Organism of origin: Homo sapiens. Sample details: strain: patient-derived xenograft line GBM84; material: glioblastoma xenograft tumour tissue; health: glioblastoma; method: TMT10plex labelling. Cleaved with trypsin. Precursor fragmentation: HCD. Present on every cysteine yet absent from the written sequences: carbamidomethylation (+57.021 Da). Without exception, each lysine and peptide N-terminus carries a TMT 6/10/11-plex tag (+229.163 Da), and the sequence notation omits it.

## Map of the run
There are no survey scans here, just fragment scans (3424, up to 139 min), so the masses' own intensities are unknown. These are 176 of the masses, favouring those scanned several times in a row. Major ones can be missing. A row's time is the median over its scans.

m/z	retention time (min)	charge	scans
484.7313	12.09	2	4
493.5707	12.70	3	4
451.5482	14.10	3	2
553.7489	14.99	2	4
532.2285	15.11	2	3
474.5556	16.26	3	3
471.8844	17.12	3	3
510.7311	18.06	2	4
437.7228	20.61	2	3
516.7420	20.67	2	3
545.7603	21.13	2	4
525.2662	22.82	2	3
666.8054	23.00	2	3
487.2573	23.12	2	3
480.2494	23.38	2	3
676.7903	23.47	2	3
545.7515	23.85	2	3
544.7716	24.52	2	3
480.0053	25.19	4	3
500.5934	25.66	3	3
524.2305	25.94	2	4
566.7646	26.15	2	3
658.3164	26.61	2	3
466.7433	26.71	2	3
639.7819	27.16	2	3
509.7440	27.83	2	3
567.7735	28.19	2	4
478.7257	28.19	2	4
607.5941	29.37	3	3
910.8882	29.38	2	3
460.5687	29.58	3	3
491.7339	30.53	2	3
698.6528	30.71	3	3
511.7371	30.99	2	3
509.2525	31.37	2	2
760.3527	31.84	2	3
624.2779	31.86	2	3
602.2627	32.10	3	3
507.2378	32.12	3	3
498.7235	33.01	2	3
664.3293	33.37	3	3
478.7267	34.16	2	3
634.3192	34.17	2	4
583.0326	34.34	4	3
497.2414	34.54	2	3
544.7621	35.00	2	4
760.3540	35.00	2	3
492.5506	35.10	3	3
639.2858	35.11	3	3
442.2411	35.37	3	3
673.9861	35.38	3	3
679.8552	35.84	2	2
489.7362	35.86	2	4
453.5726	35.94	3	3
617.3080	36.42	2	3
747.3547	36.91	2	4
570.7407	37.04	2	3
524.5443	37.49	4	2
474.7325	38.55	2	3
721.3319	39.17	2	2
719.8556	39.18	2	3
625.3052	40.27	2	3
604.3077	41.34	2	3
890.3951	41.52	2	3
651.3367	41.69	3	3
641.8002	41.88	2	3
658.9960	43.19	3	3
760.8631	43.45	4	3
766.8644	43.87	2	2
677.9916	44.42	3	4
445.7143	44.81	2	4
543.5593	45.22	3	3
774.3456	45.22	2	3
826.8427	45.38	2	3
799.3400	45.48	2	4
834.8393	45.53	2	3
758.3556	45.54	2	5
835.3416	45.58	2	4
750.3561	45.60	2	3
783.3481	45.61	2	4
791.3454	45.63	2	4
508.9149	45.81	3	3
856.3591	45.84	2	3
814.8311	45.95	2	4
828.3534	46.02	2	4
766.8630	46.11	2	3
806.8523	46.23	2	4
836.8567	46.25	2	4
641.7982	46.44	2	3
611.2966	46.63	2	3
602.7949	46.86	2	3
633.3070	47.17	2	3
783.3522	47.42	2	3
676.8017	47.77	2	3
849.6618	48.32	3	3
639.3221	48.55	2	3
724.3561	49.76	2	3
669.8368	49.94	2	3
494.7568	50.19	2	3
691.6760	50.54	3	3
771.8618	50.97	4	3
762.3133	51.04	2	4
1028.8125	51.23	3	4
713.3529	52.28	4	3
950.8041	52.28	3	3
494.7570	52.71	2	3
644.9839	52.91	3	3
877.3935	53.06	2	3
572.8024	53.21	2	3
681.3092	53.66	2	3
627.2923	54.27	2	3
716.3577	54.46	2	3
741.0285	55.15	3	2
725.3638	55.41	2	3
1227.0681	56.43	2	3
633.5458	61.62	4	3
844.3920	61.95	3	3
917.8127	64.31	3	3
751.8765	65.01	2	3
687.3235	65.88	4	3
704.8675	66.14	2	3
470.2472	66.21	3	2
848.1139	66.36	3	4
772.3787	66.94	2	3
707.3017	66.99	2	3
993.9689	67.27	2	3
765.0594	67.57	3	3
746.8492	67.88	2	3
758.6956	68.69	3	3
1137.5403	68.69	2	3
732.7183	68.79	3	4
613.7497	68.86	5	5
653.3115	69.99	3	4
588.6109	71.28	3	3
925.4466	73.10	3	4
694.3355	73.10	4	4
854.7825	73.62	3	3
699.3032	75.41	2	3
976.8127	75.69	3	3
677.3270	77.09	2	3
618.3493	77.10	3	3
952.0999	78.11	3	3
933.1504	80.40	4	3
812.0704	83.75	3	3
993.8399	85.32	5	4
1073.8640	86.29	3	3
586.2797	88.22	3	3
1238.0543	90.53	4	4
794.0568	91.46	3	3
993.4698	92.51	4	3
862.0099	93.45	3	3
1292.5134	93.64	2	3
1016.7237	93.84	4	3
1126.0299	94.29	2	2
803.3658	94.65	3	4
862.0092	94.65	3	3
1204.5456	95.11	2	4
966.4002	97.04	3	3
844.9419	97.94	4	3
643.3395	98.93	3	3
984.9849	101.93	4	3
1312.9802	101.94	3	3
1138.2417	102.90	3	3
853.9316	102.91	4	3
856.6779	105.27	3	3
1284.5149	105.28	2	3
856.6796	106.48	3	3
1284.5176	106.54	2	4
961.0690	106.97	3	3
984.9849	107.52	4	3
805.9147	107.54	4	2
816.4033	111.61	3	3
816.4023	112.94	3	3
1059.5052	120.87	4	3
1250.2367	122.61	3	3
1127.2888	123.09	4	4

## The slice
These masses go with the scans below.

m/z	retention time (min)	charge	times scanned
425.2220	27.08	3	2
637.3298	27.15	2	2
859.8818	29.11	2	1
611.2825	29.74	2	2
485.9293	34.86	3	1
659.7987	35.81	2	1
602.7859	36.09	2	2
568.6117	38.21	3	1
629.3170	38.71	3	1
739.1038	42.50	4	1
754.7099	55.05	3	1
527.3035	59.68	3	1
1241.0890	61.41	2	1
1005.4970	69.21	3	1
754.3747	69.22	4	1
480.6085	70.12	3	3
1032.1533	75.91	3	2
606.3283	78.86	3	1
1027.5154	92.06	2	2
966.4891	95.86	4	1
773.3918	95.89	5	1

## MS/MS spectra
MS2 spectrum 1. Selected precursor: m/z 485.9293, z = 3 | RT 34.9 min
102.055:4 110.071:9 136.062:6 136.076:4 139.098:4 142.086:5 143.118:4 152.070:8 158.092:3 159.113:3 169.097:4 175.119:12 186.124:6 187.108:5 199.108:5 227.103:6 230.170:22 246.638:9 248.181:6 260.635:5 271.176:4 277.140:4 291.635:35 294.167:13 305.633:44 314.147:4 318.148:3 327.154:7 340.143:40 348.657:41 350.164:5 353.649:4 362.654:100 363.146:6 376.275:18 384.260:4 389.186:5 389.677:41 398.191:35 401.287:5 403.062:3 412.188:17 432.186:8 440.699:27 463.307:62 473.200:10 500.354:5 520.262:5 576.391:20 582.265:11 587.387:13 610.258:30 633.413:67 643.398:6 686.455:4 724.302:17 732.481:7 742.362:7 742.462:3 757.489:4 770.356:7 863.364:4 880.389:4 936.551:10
Best candidate: Y[+79.9663]HNVGLSK (99%)
Ions assigned:
110.071 → Imm-H
136.076 → Imm-Y
230.170 → tag ion
305.633 → b2 2+
353.649 → b3-H2O 2+
362.654 → b3 2+
376.275 → y1
412.188 → b4 2+
432.186 → b5-NH3 2+
440.699 → b5 2+
463.307 → y2
473.200 → b1
576.391 → y3
582.265 → a2
610.258 → b2
633.413 → y4
724.302 → b3
732.481 → y5
863.364 → b5-NH3
880.389 → b5

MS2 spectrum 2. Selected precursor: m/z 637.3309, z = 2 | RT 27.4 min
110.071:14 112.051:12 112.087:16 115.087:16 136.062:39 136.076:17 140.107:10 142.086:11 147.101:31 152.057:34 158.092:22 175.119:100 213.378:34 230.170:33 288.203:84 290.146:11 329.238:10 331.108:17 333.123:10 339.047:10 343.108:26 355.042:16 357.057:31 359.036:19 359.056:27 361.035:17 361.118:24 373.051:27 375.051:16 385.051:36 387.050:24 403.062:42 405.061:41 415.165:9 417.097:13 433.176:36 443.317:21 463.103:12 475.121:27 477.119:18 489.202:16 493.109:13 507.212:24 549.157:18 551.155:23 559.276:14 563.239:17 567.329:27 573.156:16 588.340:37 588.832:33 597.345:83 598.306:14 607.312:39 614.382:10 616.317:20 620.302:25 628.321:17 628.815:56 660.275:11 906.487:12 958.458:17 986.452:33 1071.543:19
Best candidate: VREY[+79.9663]ELR (95%)
Ions assigned:
112.087 → Imm-R-NH3
136.076 → Imm-Y
158.092 → y1-NH3
175.119 → y1
230.170 → tag ion
288.203 → y2
329.238 → b1
588.340 → prec-H3PO4 2+
614.382 → b3
628.321 → prec-H2O 2+
628.815 → prec-NH3 2+
660.275 → y4
958.458 → a5
986.452 → b5

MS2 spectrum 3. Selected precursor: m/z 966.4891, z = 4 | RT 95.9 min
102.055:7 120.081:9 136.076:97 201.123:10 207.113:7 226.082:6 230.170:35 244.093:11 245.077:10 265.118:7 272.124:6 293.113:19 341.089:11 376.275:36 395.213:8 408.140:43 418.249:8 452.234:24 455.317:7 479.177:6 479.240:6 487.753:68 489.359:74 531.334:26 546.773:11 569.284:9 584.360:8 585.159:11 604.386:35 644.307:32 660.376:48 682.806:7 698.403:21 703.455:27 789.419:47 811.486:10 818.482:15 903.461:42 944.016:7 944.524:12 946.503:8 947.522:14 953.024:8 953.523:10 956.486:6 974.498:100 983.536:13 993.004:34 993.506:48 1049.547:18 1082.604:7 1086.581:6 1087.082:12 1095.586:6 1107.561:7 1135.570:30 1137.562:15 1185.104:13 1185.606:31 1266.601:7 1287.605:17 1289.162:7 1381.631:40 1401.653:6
Best candidate: STLEENAYEDIVGDLPKENPY[+79.9663]EDVDLK (99%)
Ions assigned:
102.055 → Imm-E
136.076 → Imm-Y
226.082 → int EN-H2O
230.170 → tag ion
244.093 → int EN
245.077 → int ED
265.118 → int YE-CO
272.124 → int VGD
293.113 → int YE
341.089 → int PY[+79.9663]
376.275 → y1
408.140 → int YED
418.249 → b2
455.317 → int PK
479.177 → int AYED
489.359 → y2
531.334 → b3
584.360 → int PKE
585.159 → int PY[+79.9663]ED
604.386 → y3
644.307 → y8 2+
660.376 → b4
698.403 → int PKEN
703.455 → y4
789.419 → b5
818.482 → y5
903.461 → b6
946.503 → a7
947.522 → y6
956.486 → b7-H2O
974.498 → b7
993.004 → y12 2+
993.506 → y12 2+ iso1
1049.547 → y13 2+
1135.570 → y15 2+
1137.562 → b8
1185.104 → y16 2+
1185.606 → y16 2+ iso1
1266.601 → b9
1287.605 → y8
1381.631 → b10
1401.653 → y9

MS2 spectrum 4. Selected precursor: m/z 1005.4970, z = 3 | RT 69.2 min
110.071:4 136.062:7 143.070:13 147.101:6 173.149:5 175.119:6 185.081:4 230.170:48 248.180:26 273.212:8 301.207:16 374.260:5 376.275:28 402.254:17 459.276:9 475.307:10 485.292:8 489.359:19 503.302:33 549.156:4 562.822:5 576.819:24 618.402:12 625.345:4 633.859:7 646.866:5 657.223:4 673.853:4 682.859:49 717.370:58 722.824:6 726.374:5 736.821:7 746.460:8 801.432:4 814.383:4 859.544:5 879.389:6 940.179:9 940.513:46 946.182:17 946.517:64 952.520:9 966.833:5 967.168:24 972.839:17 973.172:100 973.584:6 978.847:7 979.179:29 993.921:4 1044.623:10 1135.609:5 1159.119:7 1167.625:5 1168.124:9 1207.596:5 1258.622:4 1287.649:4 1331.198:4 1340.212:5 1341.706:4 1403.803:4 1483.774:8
Best candidate: ATTPPNQGRPDS[+79.9663]PVY[+79.9663]ANLQELK (99%)
Ions assigned:
230.170 → tag ion
273.212 → a1
301.207 → b1
374.260 → a2
376.275 → y1
402.254 → b2
475.307 → a3
485.292 → b3-H2O
489.359 → y2
503.302 → b3
576.819 → b9 2+
618.402 → y3
625.345 → b10 2+
673.853 → b11-H2O 2+
682.859 → b11 2+
717.370 → b12-H3PO4 2+
746.460 → y4
859.544 → y5
972.839 → prec-H3PO4 3+
973.584 → y6
1044.623 → y7
1135.609 → b9-NH3
1207.596 → y19-H3PO4 2+
1287.649 → y8
1483.774 → y10

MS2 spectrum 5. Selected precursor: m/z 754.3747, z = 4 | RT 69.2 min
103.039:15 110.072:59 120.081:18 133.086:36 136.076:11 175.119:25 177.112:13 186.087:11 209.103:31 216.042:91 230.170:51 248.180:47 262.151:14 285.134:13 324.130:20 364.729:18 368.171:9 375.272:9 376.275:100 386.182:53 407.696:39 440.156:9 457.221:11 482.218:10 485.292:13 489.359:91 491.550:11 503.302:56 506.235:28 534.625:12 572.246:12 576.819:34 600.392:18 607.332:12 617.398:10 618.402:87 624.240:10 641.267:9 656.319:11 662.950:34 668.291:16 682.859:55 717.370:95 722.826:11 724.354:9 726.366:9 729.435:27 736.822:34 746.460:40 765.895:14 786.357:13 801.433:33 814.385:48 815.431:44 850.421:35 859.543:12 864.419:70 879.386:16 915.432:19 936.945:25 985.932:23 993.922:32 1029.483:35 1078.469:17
The same neutral mass as scan 4, in a different charge state and at about the same time. Recurring here: scan 4's b3, b9 2+, b11 2+, y1, y2, y3, y4 and y5.
Best candidate: ATTPPNQGRPDS[+79.9663]PVY[+79.9663]ANLQELK (99%)
Ions assigned:
136.076 → Imm-Y
186.087 → int QG
216.042 → Imm-Y(ph)
230.170 → tag ion
364.729 → y4-H2O 2+
376.275 → y1
440.156 → int PVY[+79.9663]
485.292 → b3-H2O
489.359 → y2
503.302 → b3
576.819 → b9 2+
600.392 → y3-H2O
618.402 → y3
682.859 → b11 2+
717.370 → b12-H3PO4 2+
729.435 → y4-NH3
746.460 → y4
765.895 → b13-H3PO4 2+
815.431 → b14-H3PO4 2+
859.543 → y5
864.419 → b14 2+
936.945 → b15-H3PO4 2+
985.932 → b15 2+
1029.483 → b17-H3PO4 2+
1078.469 → b17 2+

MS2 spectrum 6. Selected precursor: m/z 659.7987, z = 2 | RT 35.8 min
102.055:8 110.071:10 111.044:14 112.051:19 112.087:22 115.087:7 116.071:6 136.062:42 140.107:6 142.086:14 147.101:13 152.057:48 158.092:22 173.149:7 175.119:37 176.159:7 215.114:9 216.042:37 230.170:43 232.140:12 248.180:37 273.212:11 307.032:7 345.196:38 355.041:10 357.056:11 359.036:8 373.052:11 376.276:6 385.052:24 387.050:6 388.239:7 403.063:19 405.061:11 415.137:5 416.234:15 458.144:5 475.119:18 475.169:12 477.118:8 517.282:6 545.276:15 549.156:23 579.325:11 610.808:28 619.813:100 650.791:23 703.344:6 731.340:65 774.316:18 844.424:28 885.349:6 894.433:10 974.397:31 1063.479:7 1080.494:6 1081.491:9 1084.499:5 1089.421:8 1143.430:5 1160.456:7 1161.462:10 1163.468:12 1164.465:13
Best candidate: DAEDAIY[+79.9663]GR (99%)
Ions assigned:
102.055 → Imm-E
112.087 → Imm-R-NH3
158.092 → y1-NH3
175.119 → y1
215.114 → y2-NH3
216.042 → Imm-Y(ph)
230.170 → tag ion
232.140 → y2
345.196 → b1
388.239 → a2
416.234 → b2
458.144 → y3-NH3
475.169 → y3
517.282 → a3
545.276 → b3
610.808 → prec-H3PO4 2+
650.791 → prec-H2O 2+
703.344 → a5
731.340 → b5
774.316 → y6
844.424 → b6
885.349 → y7-H2O
974.397 → y8

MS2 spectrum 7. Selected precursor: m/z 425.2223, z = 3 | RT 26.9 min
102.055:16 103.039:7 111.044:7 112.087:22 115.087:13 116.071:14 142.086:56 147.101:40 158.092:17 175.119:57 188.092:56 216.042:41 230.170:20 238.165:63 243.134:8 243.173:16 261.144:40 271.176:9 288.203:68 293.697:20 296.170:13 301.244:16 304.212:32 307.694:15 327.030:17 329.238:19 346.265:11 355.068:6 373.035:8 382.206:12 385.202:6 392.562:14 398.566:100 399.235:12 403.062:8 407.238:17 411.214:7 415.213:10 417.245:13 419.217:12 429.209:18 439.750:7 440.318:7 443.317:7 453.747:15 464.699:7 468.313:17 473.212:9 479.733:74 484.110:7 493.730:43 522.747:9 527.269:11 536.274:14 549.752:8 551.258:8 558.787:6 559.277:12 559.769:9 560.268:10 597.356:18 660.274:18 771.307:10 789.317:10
The same neutral mass as scan 2, in a different charge state and at about the same time. Recurring here: scan 2's b1, y1, y2 and y4.
Best candidate: VREY[+79.9663]ELR (99%)
Ions assigned:
102.055 → Imm-E
112.087 → Imm-R-NH3
158.092 → y1-NH3
175.119 → y1
216.042 → Imm-Y(ph)
230.170 → tag ion
243.173 → b2 2+
271.176 → y2-NH3
288.203 → y2
301.244 → a1
307.694 → b3 2+
329.238 → b1
392.562 → prec-H3PO4 3+
399.235 → y3-H2O
417.245 → y3
419.217 → prec-H2O 3+
429.209 → b4 2+
464.699 → y6-NH3 2+
468.313 → b2-NH3
473.212 → y6 2+
493.730 → b5 2+
597.356 → b3-NH3
660.274 → y4
771.307 → y5-H2O
789.317 → y5

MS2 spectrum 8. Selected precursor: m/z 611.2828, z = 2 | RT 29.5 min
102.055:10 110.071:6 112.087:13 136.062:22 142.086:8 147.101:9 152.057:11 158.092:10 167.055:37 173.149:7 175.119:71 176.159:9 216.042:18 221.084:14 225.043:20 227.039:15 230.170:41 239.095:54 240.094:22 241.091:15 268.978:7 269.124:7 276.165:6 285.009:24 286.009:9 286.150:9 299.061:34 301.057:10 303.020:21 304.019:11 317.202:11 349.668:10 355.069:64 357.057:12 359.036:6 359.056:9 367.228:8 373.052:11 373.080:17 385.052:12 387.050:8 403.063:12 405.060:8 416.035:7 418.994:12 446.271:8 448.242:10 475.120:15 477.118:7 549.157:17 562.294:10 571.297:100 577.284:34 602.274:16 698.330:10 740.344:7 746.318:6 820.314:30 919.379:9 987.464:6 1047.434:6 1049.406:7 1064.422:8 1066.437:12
Best candidate: SMEY[+79.9663]VQR (99%)
Ions assigned:
102.055 → Imm-E
112.087 → Imm-R-NH3
158.092 → y1-NH3
175.119 → y1
216.042 → Imm-Y(ph)
230.170 → tag ion
286.150 → y2-NH3
317.202 → b1
448.242 → b2
562.294 → prec-H3PO4 2+
577.284 → b3
602.274 → prec-H2O 2+
820.314 → b4
919.379 → b5
1047.434 → b6

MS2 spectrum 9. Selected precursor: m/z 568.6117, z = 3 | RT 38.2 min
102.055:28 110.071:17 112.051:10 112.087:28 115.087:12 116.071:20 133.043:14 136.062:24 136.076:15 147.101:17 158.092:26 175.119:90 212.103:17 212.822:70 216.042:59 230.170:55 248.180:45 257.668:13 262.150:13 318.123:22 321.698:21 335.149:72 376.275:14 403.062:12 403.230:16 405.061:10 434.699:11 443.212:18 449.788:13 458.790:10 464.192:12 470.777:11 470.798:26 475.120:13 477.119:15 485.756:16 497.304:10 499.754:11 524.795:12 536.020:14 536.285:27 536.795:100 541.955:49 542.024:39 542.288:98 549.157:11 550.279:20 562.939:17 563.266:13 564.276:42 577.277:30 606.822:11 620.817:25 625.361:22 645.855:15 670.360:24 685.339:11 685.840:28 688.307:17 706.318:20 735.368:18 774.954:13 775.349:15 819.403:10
Best candidate: QRQY[+79.9663]LELECR (99%)
Ions assigned:
102.055 → Imm-E
112.087 → Imm-R-NH3
133.043 → Imm-C(cam)
136.076 → Imm-Y
158.092 → y1-NH3
175.119 → y1
216.042 → Imm-Y(ph)
230.170 → tag ion
257.668 → b2 2+
318.123 → y2-NH3
321.698 → b3 2+
335.149 → y2
434.699 → b4-NH3 2+
443.212 → b4 2+
464.192 → y3
497.304 → b2-NH3
499.754 → b5 2+
564.276 → b6 2+
577.277 → y4
620.817 → b7 2+
625.361 → b3-NH3
685.339 → b8 2+
688.307 → y5-H2O
706.318 → y5
819.403 → y6

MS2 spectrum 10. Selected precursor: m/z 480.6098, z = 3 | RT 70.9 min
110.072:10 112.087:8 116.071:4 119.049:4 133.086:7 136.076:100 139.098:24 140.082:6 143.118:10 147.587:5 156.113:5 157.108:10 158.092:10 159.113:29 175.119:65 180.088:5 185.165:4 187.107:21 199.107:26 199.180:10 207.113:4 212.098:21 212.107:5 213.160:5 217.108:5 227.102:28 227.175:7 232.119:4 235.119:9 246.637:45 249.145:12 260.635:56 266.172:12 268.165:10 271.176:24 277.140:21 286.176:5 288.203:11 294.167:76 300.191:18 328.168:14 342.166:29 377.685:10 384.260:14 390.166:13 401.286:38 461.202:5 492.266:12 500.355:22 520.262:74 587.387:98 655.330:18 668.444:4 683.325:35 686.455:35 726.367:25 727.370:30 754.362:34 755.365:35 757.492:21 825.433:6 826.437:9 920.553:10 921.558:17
Best candidate: none found

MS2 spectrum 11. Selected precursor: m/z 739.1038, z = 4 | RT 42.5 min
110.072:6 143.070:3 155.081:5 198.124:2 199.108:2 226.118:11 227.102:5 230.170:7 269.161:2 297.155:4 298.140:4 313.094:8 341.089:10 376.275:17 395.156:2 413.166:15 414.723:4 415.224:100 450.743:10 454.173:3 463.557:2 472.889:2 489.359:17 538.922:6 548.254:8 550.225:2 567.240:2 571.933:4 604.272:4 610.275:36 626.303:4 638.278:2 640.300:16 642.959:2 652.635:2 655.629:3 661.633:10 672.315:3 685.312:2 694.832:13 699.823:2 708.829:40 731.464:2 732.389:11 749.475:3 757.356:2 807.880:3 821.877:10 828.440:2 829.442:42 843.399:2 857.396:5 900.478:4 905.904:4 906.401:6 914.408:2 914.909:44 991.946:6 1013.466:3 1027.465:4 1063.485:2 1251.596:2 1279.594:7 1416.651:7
Best candidate: YCRPESQEHPEADPGAAPY[+79.9663]LK (99%)
Ions assigned:
110.072 → Imm-H
155.081 → int PG
199.108 → int PE-CO
226.118 → int PGA
227.102 → int PE
230.170 → tag ion
297.155 → int PGAA
298.140 → int PEA
313.094 → int PY[+79.9663]-CO
341.089 → int PY[+79.9663]
376.275 → y1
413.166 → int PEAD
415.224 → y4 2+
450.743 → y5 2+
454.173 → int PY[+79.9663]L
472.889 → b9 3+
489.359 → y2
548.254 → b11 3+
567.240 → int PEADPG
571.933 → b12 3+
610.275 → b13 3+
640.300 → b8 2+
661.633 → b15 3+
685.312 → b16 3+
699.823 → b9-H2O 2+
708.829 → b9 2+
732.389 → y3
757.356 → b10 2+
821.877 → b11 2+
829.442 → y4
857.396 → b12 2+
900.478 → y5
905.904 → b13-H2O 2+
906.401 → b13-NH3 2+
914.909 → b13 2+
991.946 → b15 2+
1027.465 → b16 2+
1251.596 → a8
1279.594 → b8
1416.651 → b9

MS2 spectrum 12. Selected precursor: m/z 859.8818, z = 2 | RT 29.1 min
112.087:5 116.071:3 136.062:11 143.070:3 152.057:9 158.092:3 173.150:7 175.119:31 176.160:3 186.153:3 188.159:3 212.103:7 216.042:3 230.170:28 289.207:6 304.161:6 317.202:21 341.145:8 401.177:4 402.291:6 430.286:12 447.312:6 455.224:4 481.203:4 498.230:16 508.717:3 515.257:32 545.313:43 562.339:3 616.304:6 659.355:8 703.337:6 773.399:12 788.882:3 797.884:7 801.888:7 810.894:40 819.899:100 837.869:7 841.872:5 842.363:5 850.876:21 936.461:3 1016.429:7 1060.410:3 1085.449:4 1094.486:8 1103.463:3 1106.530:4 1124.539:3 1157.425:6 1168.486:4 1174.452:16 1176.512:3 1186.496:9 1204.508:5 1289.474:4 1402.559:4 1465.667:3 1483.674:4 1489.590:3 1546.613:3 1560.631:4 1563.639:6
Best candidate: SLDNNY[+79.9663]STPNER (99%)
Ions assigned:
112.087 → Imm-R-NH3
158.092 → y1-NH3
175.119 → y1
212.103 → int PN
216.042 → Imm-Y(ph)
230.170 → tag ion
289.207 → a1
304.161 → y2
317.202 → b1
341.145 → int PNE
401.177 → y3-NH3
402.291 → a2
430.286 → b2
498.230 → y4-NH3
515.257 → y4
545.313 → b3
616.304 → y5
659.355 → b4
703.337 → y6
773.399 → b5
810.894 → prec-H3PO4 2+
850.876 → prec-H2O 2+
1016.429 → b6
1060.410 → y8
1085.449 → b7-H2O
1103.463 → b7
1157.425 → y9-NH3
1174.452 → y9
1176.512 → a8
1186.496 → b8-H2O
1204.508 → b8
1289.474 → y10
1402.559 → y11

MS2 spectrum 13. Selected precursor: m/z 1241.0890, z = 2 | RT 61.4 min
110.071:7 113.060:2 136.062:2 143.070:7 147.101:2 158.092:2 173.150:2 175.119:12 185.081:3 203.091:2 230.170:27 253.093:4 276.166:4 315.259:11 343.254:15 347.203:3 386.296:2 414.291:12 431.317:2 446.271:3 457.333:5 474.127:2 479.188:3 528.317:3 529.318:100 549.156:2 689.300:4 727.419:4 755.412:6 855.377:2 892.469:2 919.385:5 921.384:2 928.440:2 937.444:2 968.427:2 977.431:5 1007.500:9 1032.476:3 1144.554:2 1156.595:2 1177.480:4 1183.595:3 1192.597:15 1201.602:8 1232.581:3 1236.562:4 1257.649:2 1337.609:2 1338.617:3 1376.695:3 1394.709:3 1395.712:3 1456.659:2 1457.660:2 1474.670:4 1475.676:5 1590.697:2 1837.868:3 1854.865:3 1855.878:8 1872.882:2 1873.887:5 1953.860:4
Best candidate: IADPEHDHTGFLTEY[+79.9663]VATR (99%)
Ions assigned:
110.071 → Imm-H
158.092 → y1-NH3
175.119 → y1
230.170 → tag ion
253.093 → int HD
276.166 → y2
315.259 → a1
343.254 → b1
347.203 → y3
386.296 → a2
414.291 → b2
446.271 → y4
474.127 → int TEY[+79.9663]
479.188 → int DPEH
529.318 → b3
689.300 → y5
727.419 → a5
755.412 → b5
892.469 → b6
919.385 → y7
1007.500 → b7
1032.476 → y8
1144.554 → b8
1232.581 → prec-NH3 2+
1236.562 → y10
1337.609 → y11
1338.617 → y11 iso1
1456.659 → y12-H2O
1457.660 → y12-H2O iso1
1474.670 → y12
1475.676 → y12 iso1

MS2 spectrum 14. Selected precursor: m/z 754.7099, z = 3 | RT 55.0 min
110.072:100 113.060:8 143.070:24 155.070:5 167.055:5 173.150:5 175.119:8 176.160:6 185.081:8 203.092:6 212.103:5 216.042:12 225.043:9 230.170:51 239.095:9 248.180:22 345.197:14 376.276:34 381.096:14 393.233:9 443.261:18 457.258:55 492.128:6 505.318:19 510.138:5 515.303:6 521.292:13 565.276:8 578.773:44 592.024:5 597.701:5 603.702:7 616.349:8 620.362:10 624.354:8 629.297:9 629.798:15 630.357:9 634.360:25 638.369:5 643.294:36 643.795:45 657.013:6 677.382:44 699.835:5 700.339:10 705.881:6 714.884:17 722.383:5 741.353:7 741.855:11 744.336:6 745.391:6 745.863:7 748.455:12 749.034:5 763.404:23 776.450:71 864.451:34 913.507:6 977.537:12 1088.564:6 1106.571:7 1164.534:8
Best candidate: YQVGVHY[+79.9663]ELTEEEK (99%)
Ions assigned:
110.072 → Imm-H
216.042 → Imm-Y(ph)
230.170 → tag ion
376.276 → y1
381.096 → int HY[+79.9663]
393.233 → b1
457.258 → b6 2+
492.128 → int HY[+79.9663]E-H2O
505.318 → y2
510.138 → int HY[+79.9663]E
521.292 → b2
578.773 → b7 2+
616.349 → y3-H2O
620.362 → b3
634.360 → y3
643.294 → b8 2+
643.795 → b8 2+ iso1
677.382 → b4
699.835 → b9 2+
741.353 → b10-H2O 2+
741.855 → b10-H2O 2+ iso1
745.391 → y4-H2O
748.455 → a5
749.034 → prec-NH3 3+
763.404 → y4
776.450 → b5
864.451 → y5
913.507 → b6
977.537 → y6
1088.564 → y7-H2O
1106.571 → y7

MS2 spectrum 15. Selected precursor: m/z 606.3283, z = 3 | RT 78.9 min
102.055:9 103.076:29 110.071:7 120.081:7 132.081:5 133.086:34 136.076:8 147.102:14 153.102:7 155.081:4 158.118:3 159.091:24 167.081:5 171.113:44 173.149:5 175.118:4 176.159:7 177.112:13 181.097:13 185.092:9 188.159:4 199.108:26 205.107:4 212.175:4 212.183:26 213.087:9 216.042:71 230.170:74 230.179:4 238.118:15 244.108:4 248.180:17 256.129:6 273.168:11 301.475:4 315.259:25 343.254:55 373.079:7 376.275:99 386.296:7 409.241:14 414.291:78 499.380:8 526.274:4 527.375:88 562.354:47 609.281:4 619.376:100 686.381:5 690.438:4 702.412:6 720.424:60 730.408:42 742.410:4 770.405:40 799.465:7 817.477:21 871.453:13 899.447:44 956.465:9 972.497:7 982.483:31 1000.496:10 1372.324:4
Best candidate: IALY[+79.9663]ETPTGWK (99%)
Ions assigned:
102.055 → Imm-E
136.076 → Imm-Y
159.091 → Imm-W
171.113 → int TP-CO
181.097 → int TP-H2O
199.108 → int TP
216.042 → Imm-Y(ph)
230.170 → tag ion
238.118 → int PTG-H2O
244.108 → int GW
256.129 → int PTG
273.168 → y2-NH3 2+
315.259 → a1
343.254 → b1
373.079 → int Y[+79.9663]E
376.275 → y1
386.296 → a2
409.241 → y5 2+
414.291 → b2
499.380 → a3
527.375 → b3
562.354 → y2
619.376 → y3
702.412 → y4-H2O
720.424 → y4
742.410 → a4
770.405 → b4
799.465 → y5-H2O
817.477 → y5
871.453 → a5
899.447 → b5
972.497 → a6
982.483 → b6-H2O
1000.496 → b6

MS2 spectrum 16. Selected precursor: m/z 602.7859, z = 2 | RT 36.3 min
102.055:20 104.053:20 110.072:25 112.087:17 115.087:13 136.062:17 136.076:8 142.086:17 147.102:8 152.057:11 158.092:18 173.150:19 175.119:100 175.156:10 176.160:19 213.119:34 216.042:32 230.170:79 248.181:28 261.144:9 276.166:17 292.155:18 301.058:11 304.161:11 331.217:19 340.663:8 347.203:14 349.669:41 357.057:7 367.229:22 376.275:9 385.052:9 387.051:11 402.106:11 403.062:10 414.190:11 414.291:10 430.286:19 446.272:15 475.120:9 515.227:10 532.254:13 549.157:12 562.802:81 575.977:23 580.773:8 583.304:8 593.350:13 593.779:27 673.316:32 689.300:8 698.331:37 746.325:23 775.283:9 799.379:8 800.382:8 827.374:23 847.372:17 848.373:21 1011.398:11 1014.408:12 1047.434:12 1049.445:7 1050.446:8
Best candidate: TVY[+79.9663]PMER (99%)
Ions assigned:
102.055 → Imm-E
104.053 → Imm-M
112.087 → Imm-R-NH3
136.076 → Imm-Y
158.092 → y1-NH3
175.119 → y1
216.042 → Imm-Y(ph)
230.170 → tag ion
304.161 → y2
331.217 → b1
430.286 → b2
515.227 → y4-NH3
532.254 → y4
593.779 → prec-H2O 2+
673.316 → b3
775.283 → y5

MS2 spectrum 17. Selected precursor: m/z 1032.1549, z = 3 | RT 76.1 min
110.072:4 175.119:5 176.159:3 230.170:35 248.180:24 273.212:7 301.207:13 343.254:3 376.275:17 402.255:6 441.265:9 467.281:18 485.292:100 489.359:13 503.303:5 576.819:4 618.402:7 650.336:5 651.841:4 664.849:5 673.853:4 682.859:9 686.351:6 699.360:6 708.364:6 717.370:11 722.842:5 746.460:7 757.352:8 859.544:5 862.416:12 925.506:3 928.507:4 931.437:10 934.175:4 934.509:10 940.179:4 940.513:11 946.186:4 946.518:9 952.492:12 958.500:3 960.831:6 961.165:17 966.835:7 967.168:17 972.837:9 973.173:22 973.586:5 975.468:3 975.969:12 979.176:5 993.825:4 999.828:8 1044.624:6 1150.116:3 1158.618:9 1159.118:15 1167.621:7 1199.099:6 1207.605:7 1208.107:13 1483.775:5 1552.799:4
Compared with scan 5, the neutral mass is about 79.97 Da heavier. Recurring here: that scan's y1, y2, y3, y4 and y5. Moved by the same mass, divided by the ion's charge: scan 5's b11 2+ to 722.842.
Best candidate: ATT[+79.9663]PPNQGRPDS[+79.9663]PVY[+79.9663]ANLQELK (60%); or anything else (40%)
Ions assigned:
230.170 → tag ion
273.212 → a1
301.207 → b1
376.275 → y1
402.255 → b2
485.292 → b3-H3PO4
489.359 → y2
618.402 → y3
650.336 → int PPNQGR
673.853 → b11-H3PO4 2+
722.842 → b11 2+
746.460 → y4
757.352 → b12-H3PO4 2+
859.544 → y5
973.586 → y6
1044.624 → y7
1207.605 → y19-H3PO4 2+
1208.107 → y19-H3PO4 2+ iso1
1483.775 → y10
1552.799 → y11-H3PO4

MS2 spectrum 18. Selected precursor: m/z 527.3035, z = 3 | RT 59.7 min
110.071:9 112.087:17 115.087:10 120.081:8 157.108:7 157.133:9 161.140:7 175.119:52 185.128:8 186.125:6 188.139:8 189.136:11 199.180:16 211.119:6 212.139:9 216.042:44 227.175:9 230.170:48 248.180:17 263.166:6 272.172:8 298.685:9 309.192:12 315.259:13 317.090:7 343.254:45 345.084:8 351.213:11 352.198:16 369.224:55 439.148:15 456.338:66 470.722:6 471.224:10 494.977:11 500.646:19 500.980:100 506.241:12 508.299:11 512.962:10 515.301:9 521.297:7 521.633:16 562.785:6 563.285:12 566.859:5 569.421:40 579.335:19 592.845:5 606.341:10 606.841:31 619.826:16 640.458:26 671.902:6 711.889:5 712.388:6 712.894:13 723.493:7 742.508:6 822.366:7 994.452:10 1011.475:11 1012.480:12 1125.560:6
Best candidate: LLLATY[+79.9663]ARPPR (99%)
Ions assigned:
112.087 → Imm-R-NH3
157.108 → y1-H2O
157.133 → int LA-CO
175.119 → y1
185.128 → int LA
199.180 → int LL-CO
216.042 → Imm-Y(ph)
227.175 → int LL
230.170 → tag ion
263.166 → y4 2+
272.172 → y2
298.685 → y5 2+
315.259 → a1
317.090 → int TY[+79.9663]-CO
343.254 → b1
345.084 → int TY[+79.9663]
351.213 → y3-H2O
352.198 → y3-NH3
369.224 → y3
456.338 → b2
470.722 → y7 2+
506.241 → y8 2+
508.299 → y4-NH3
521.297 → prec-H2O 3+
562.785 → y9 2+
569.421 → b3
579.335 → y5-NH3
606.341 → b8 2+
640.458 → b4
723.493 → b5-H2O
822.366 → y6-NH3
994.452 → y8-NH3
1011.475 → y8
1012.480 → y8 iso1

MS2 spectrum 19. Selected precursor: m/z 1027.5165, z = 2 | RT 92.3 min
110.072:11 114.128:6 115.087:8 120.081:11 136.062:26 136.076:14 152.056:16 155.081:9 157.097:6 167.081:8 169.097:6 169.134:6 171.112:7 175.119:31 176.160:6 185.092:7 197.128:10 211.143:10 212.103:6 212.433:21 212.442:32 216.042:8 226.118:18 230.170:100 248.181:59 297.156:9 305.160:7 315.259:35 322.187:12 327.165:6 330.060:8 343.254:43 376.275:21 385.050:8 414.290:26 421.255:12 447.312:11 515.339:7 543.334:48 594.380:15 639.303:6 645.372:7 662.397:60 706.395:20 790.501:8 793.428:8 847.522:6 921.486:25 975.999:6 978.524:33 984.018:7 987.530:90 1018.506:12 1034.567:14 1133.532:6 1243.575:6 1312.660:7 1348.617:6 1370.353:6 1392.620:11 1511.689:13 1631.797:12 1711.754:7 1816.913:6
Best candidate: IAEYSQLY[+79.9663]DQIVFR (99%)
Ions assigned:
120.081 → Imm-F
136.076 → Imm-Y
175.119 → y1
216.042 → Imm-Y(ph)
230.170 → tag ion
305.160 → y2-NH3
315.259 → a1
322.187 → y2
343.254 → b1
414.290 → b2
421.255 → y3
515.339 → a3
543.334 → b3
645.372 → y5-NH3
662.397 → y5
706.395 → b4
793.428 → b5
921.486 → b6
978.524 → prec-H3PO4 2+
1018.506 → prec-H2O 2+
1034.567 → b7
1133.532 → y8
1243.575 → y9-H2O
1348.617 → y10
1392.620 → b9
1511.689 → y11
1711.754 → y13

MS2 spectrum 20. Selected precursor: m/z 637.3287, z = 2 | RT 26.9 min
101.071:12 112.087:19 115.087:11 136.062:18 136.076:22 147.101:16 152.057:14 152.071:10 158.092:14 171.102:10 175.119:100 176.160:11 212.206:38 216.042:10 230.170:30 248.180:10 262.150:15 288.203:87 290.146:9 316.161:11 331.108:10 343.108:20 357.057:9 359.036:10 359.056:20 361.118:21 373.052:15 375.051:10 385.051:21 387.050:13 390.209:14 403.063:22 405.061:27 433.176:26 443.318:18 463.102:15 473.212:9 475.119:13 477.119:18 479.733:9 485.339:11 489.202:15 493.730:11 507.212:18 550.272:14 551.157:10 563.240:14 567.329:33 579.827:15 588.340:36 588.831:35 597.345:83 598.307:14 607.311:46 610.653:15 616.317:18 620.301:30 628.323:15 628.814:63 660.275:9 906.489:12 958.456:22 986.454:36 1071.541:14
The same neutral mass as scan 7, at another charge and at about the same time. Shared peaks include scan 7's b5 2+, y1, y2, y4 and y6 2+.
Best candidate: VREY[+79.9663]ELR (98%)
Ions assigned:
112.087 → Imm-R-NH3
136.076 → Imm-Y
158.092 → y1-NH3
175.119 → y1
216.042 → Imm-Y(ph)
230.170 → tag ion
288.203 → y2
473.212 → y6 2+
485.339 → b2
493.730 → b5 2+
550.272 → b6 2+
588.340 → prec-H3PO4 2+
628.323 → prec-H2O 2+
628.814 → prec-NH3 2+
660.275 → y4
958.456 → a5
986.454 → b5

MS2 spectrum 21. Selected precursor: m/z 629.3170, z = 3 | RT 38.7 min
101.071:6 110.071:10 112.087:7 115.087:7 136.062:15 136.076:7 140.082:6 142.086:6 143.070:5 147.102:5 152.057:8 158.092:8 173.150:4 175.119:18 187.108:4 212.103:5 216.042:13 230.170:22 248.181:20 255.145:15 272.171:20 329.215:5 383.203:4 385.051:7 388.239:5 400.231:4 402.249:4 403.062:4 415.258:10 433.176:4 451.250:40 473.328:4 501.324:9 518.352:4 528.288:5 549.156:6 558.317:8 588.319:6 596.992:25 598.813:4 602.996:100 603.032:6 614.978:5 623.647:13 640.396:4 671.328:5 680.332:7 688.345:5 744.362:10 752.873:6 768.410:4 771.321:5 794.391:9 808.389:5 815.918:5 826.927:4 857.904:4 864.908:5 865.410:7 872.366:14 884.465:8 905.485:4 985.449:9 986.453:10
Best candidate: TGIREDITY[+79.9663]QQPR (99%)
Ions assigned:
101.071 → Imm-Q
112.087 → Imm-R-NH3
136.076 → Imm-Y
158.092 → y1-NH3
175.119 → y1
216.042 → Imm-Y(ph)
230.170 → tag ion
255.145 → y2-NH3
272.171 → y2
329.215 → b4 2+
383.203 → y3-NH3
388.239 → b2
400.231 → y3
451.250 → b6 2+
473.328 → a3
501.324 → b3
528.288 → y4
558.317 → b8 2+
623.647 → prec-NH3 3+
640.396 → b4-NH3
771.321 → y5
872.366 → y6
884.465 → b6-NH3
985.449 → y7
986.453 → y7 iso1

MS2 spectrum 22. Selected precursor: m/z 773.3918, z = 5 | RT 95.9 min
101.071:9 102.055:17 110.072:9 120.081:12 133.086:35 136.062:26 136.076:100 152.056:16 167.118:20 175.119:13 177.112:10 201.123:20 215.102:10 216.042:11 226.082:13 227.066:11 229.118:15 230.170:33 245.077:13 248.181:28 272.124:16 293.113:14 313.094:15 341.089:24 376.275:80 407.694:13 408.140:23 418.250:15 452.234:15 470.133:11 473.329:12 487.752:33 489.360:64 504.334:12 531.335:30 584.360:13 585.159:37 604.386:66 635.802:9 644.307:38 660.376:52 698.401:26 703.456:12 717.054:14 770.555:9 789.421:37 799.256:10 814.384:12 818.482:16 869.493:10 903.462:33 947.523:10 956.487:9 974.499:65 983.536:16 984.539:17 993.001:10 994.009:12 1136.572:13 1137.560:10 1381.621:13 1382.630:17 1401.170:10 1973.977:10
Same neutral mass as scan 3, at another charge and at about the same time. Recurring here: that scan's y1, y2, y3, y4, y5, y6, y8 2+ and y12 2+.
Best candidate: STLEENAYEDIVGDLPKENPY[+79.9663]EDVDLK (99%)
Ions assigned:
102.055 → Imm-E
136.076 → Imm-Y
201.123 → int DI-CO
215.102 → int DV
216.042 → Imm-Y(ph)
227.066 → int ED-H2O
229.118 → int DI
230.170 → tag ion
245.077 → int ED
272.124 → int VGD
293.113 → int YE
313.094 → int PY[+79.9663]-CO
341.089 → int PY[+79.9663]
376.275 → y1
408.140 → int YED
418.250 → b2
470.133 → int PY[+79.9663]E
489.360 → y2
531.335 → b3
584.360 → int PKE
585.159 → int PY[+79.9663]ED
604.386 → y3
644.307 → y8 2+
660.376 → b4
698.401 → int PKEN
703.456 → y4
789.421 → b5
799.256 → int PY[+79.9663]EDVD
818.482 → y5
903.462 → b6
947.523 → y6
956.487 → b7-H2O
974.499 → b7
993.001 → y12 2+
1137.560 → b8
1381.621 → b10
1382.630 → b10 iso1

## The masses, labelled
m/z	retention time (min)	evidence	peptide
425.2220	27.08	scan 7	VREY[+79.9663]ELR
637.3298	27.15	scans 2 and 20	VREY[+79.9663]ELR
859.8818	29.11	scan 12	SLDNNY[+79.9663]STPNER
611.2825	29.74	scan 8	SMEY[+79.9663]VQR
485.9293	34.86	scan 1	Y[+79.9663]HNVGLSK
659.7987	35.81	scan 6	DAEDAIY[+79.9663]GR
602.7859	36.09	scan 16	TVY[+79.9663]PMER
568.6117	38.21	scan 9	QRQY[+79.9663]LELECR
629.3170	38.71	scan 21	TGIREDITY[+79.9663]QQPR
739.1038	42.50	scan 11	YCRPESQEHPEADPGAAPY[+79.9663]LK
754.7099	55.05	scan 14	YQVGVHY[+79.9663]ELTEEEK
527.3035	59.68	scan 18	LLLATY[+79.9663]ARPPR
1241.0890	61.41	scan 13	IADPEHDHTGFLTEY[+79.9663]VATR
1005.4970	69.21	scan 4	ATTPPNQGRPDS[+79.9663]PVY[+79.9663]ANLQELK
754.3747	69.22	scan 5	ATTPPNQGRPDS[+79.9663]PVY[+79.9663]ANLQELK
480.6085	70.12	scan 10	unknown
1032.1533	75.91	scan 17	ATT[+79.9663]PPNQGRPDS[+79.9663]PVY[+79.9663]ANLQELK (uncertain)
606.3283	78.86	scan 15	IALY[+79.9663]ETPTGWK
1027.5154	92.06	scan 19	IAEYSQLY[+79.9663]DQIVFR
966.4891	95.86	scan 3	STLEENAYEDIVGDLPKENPY[+79.9663]EDVDLK
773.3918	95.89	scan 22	STLEENAYEDIVGDLPKENPY[+79.9663]EDVDLK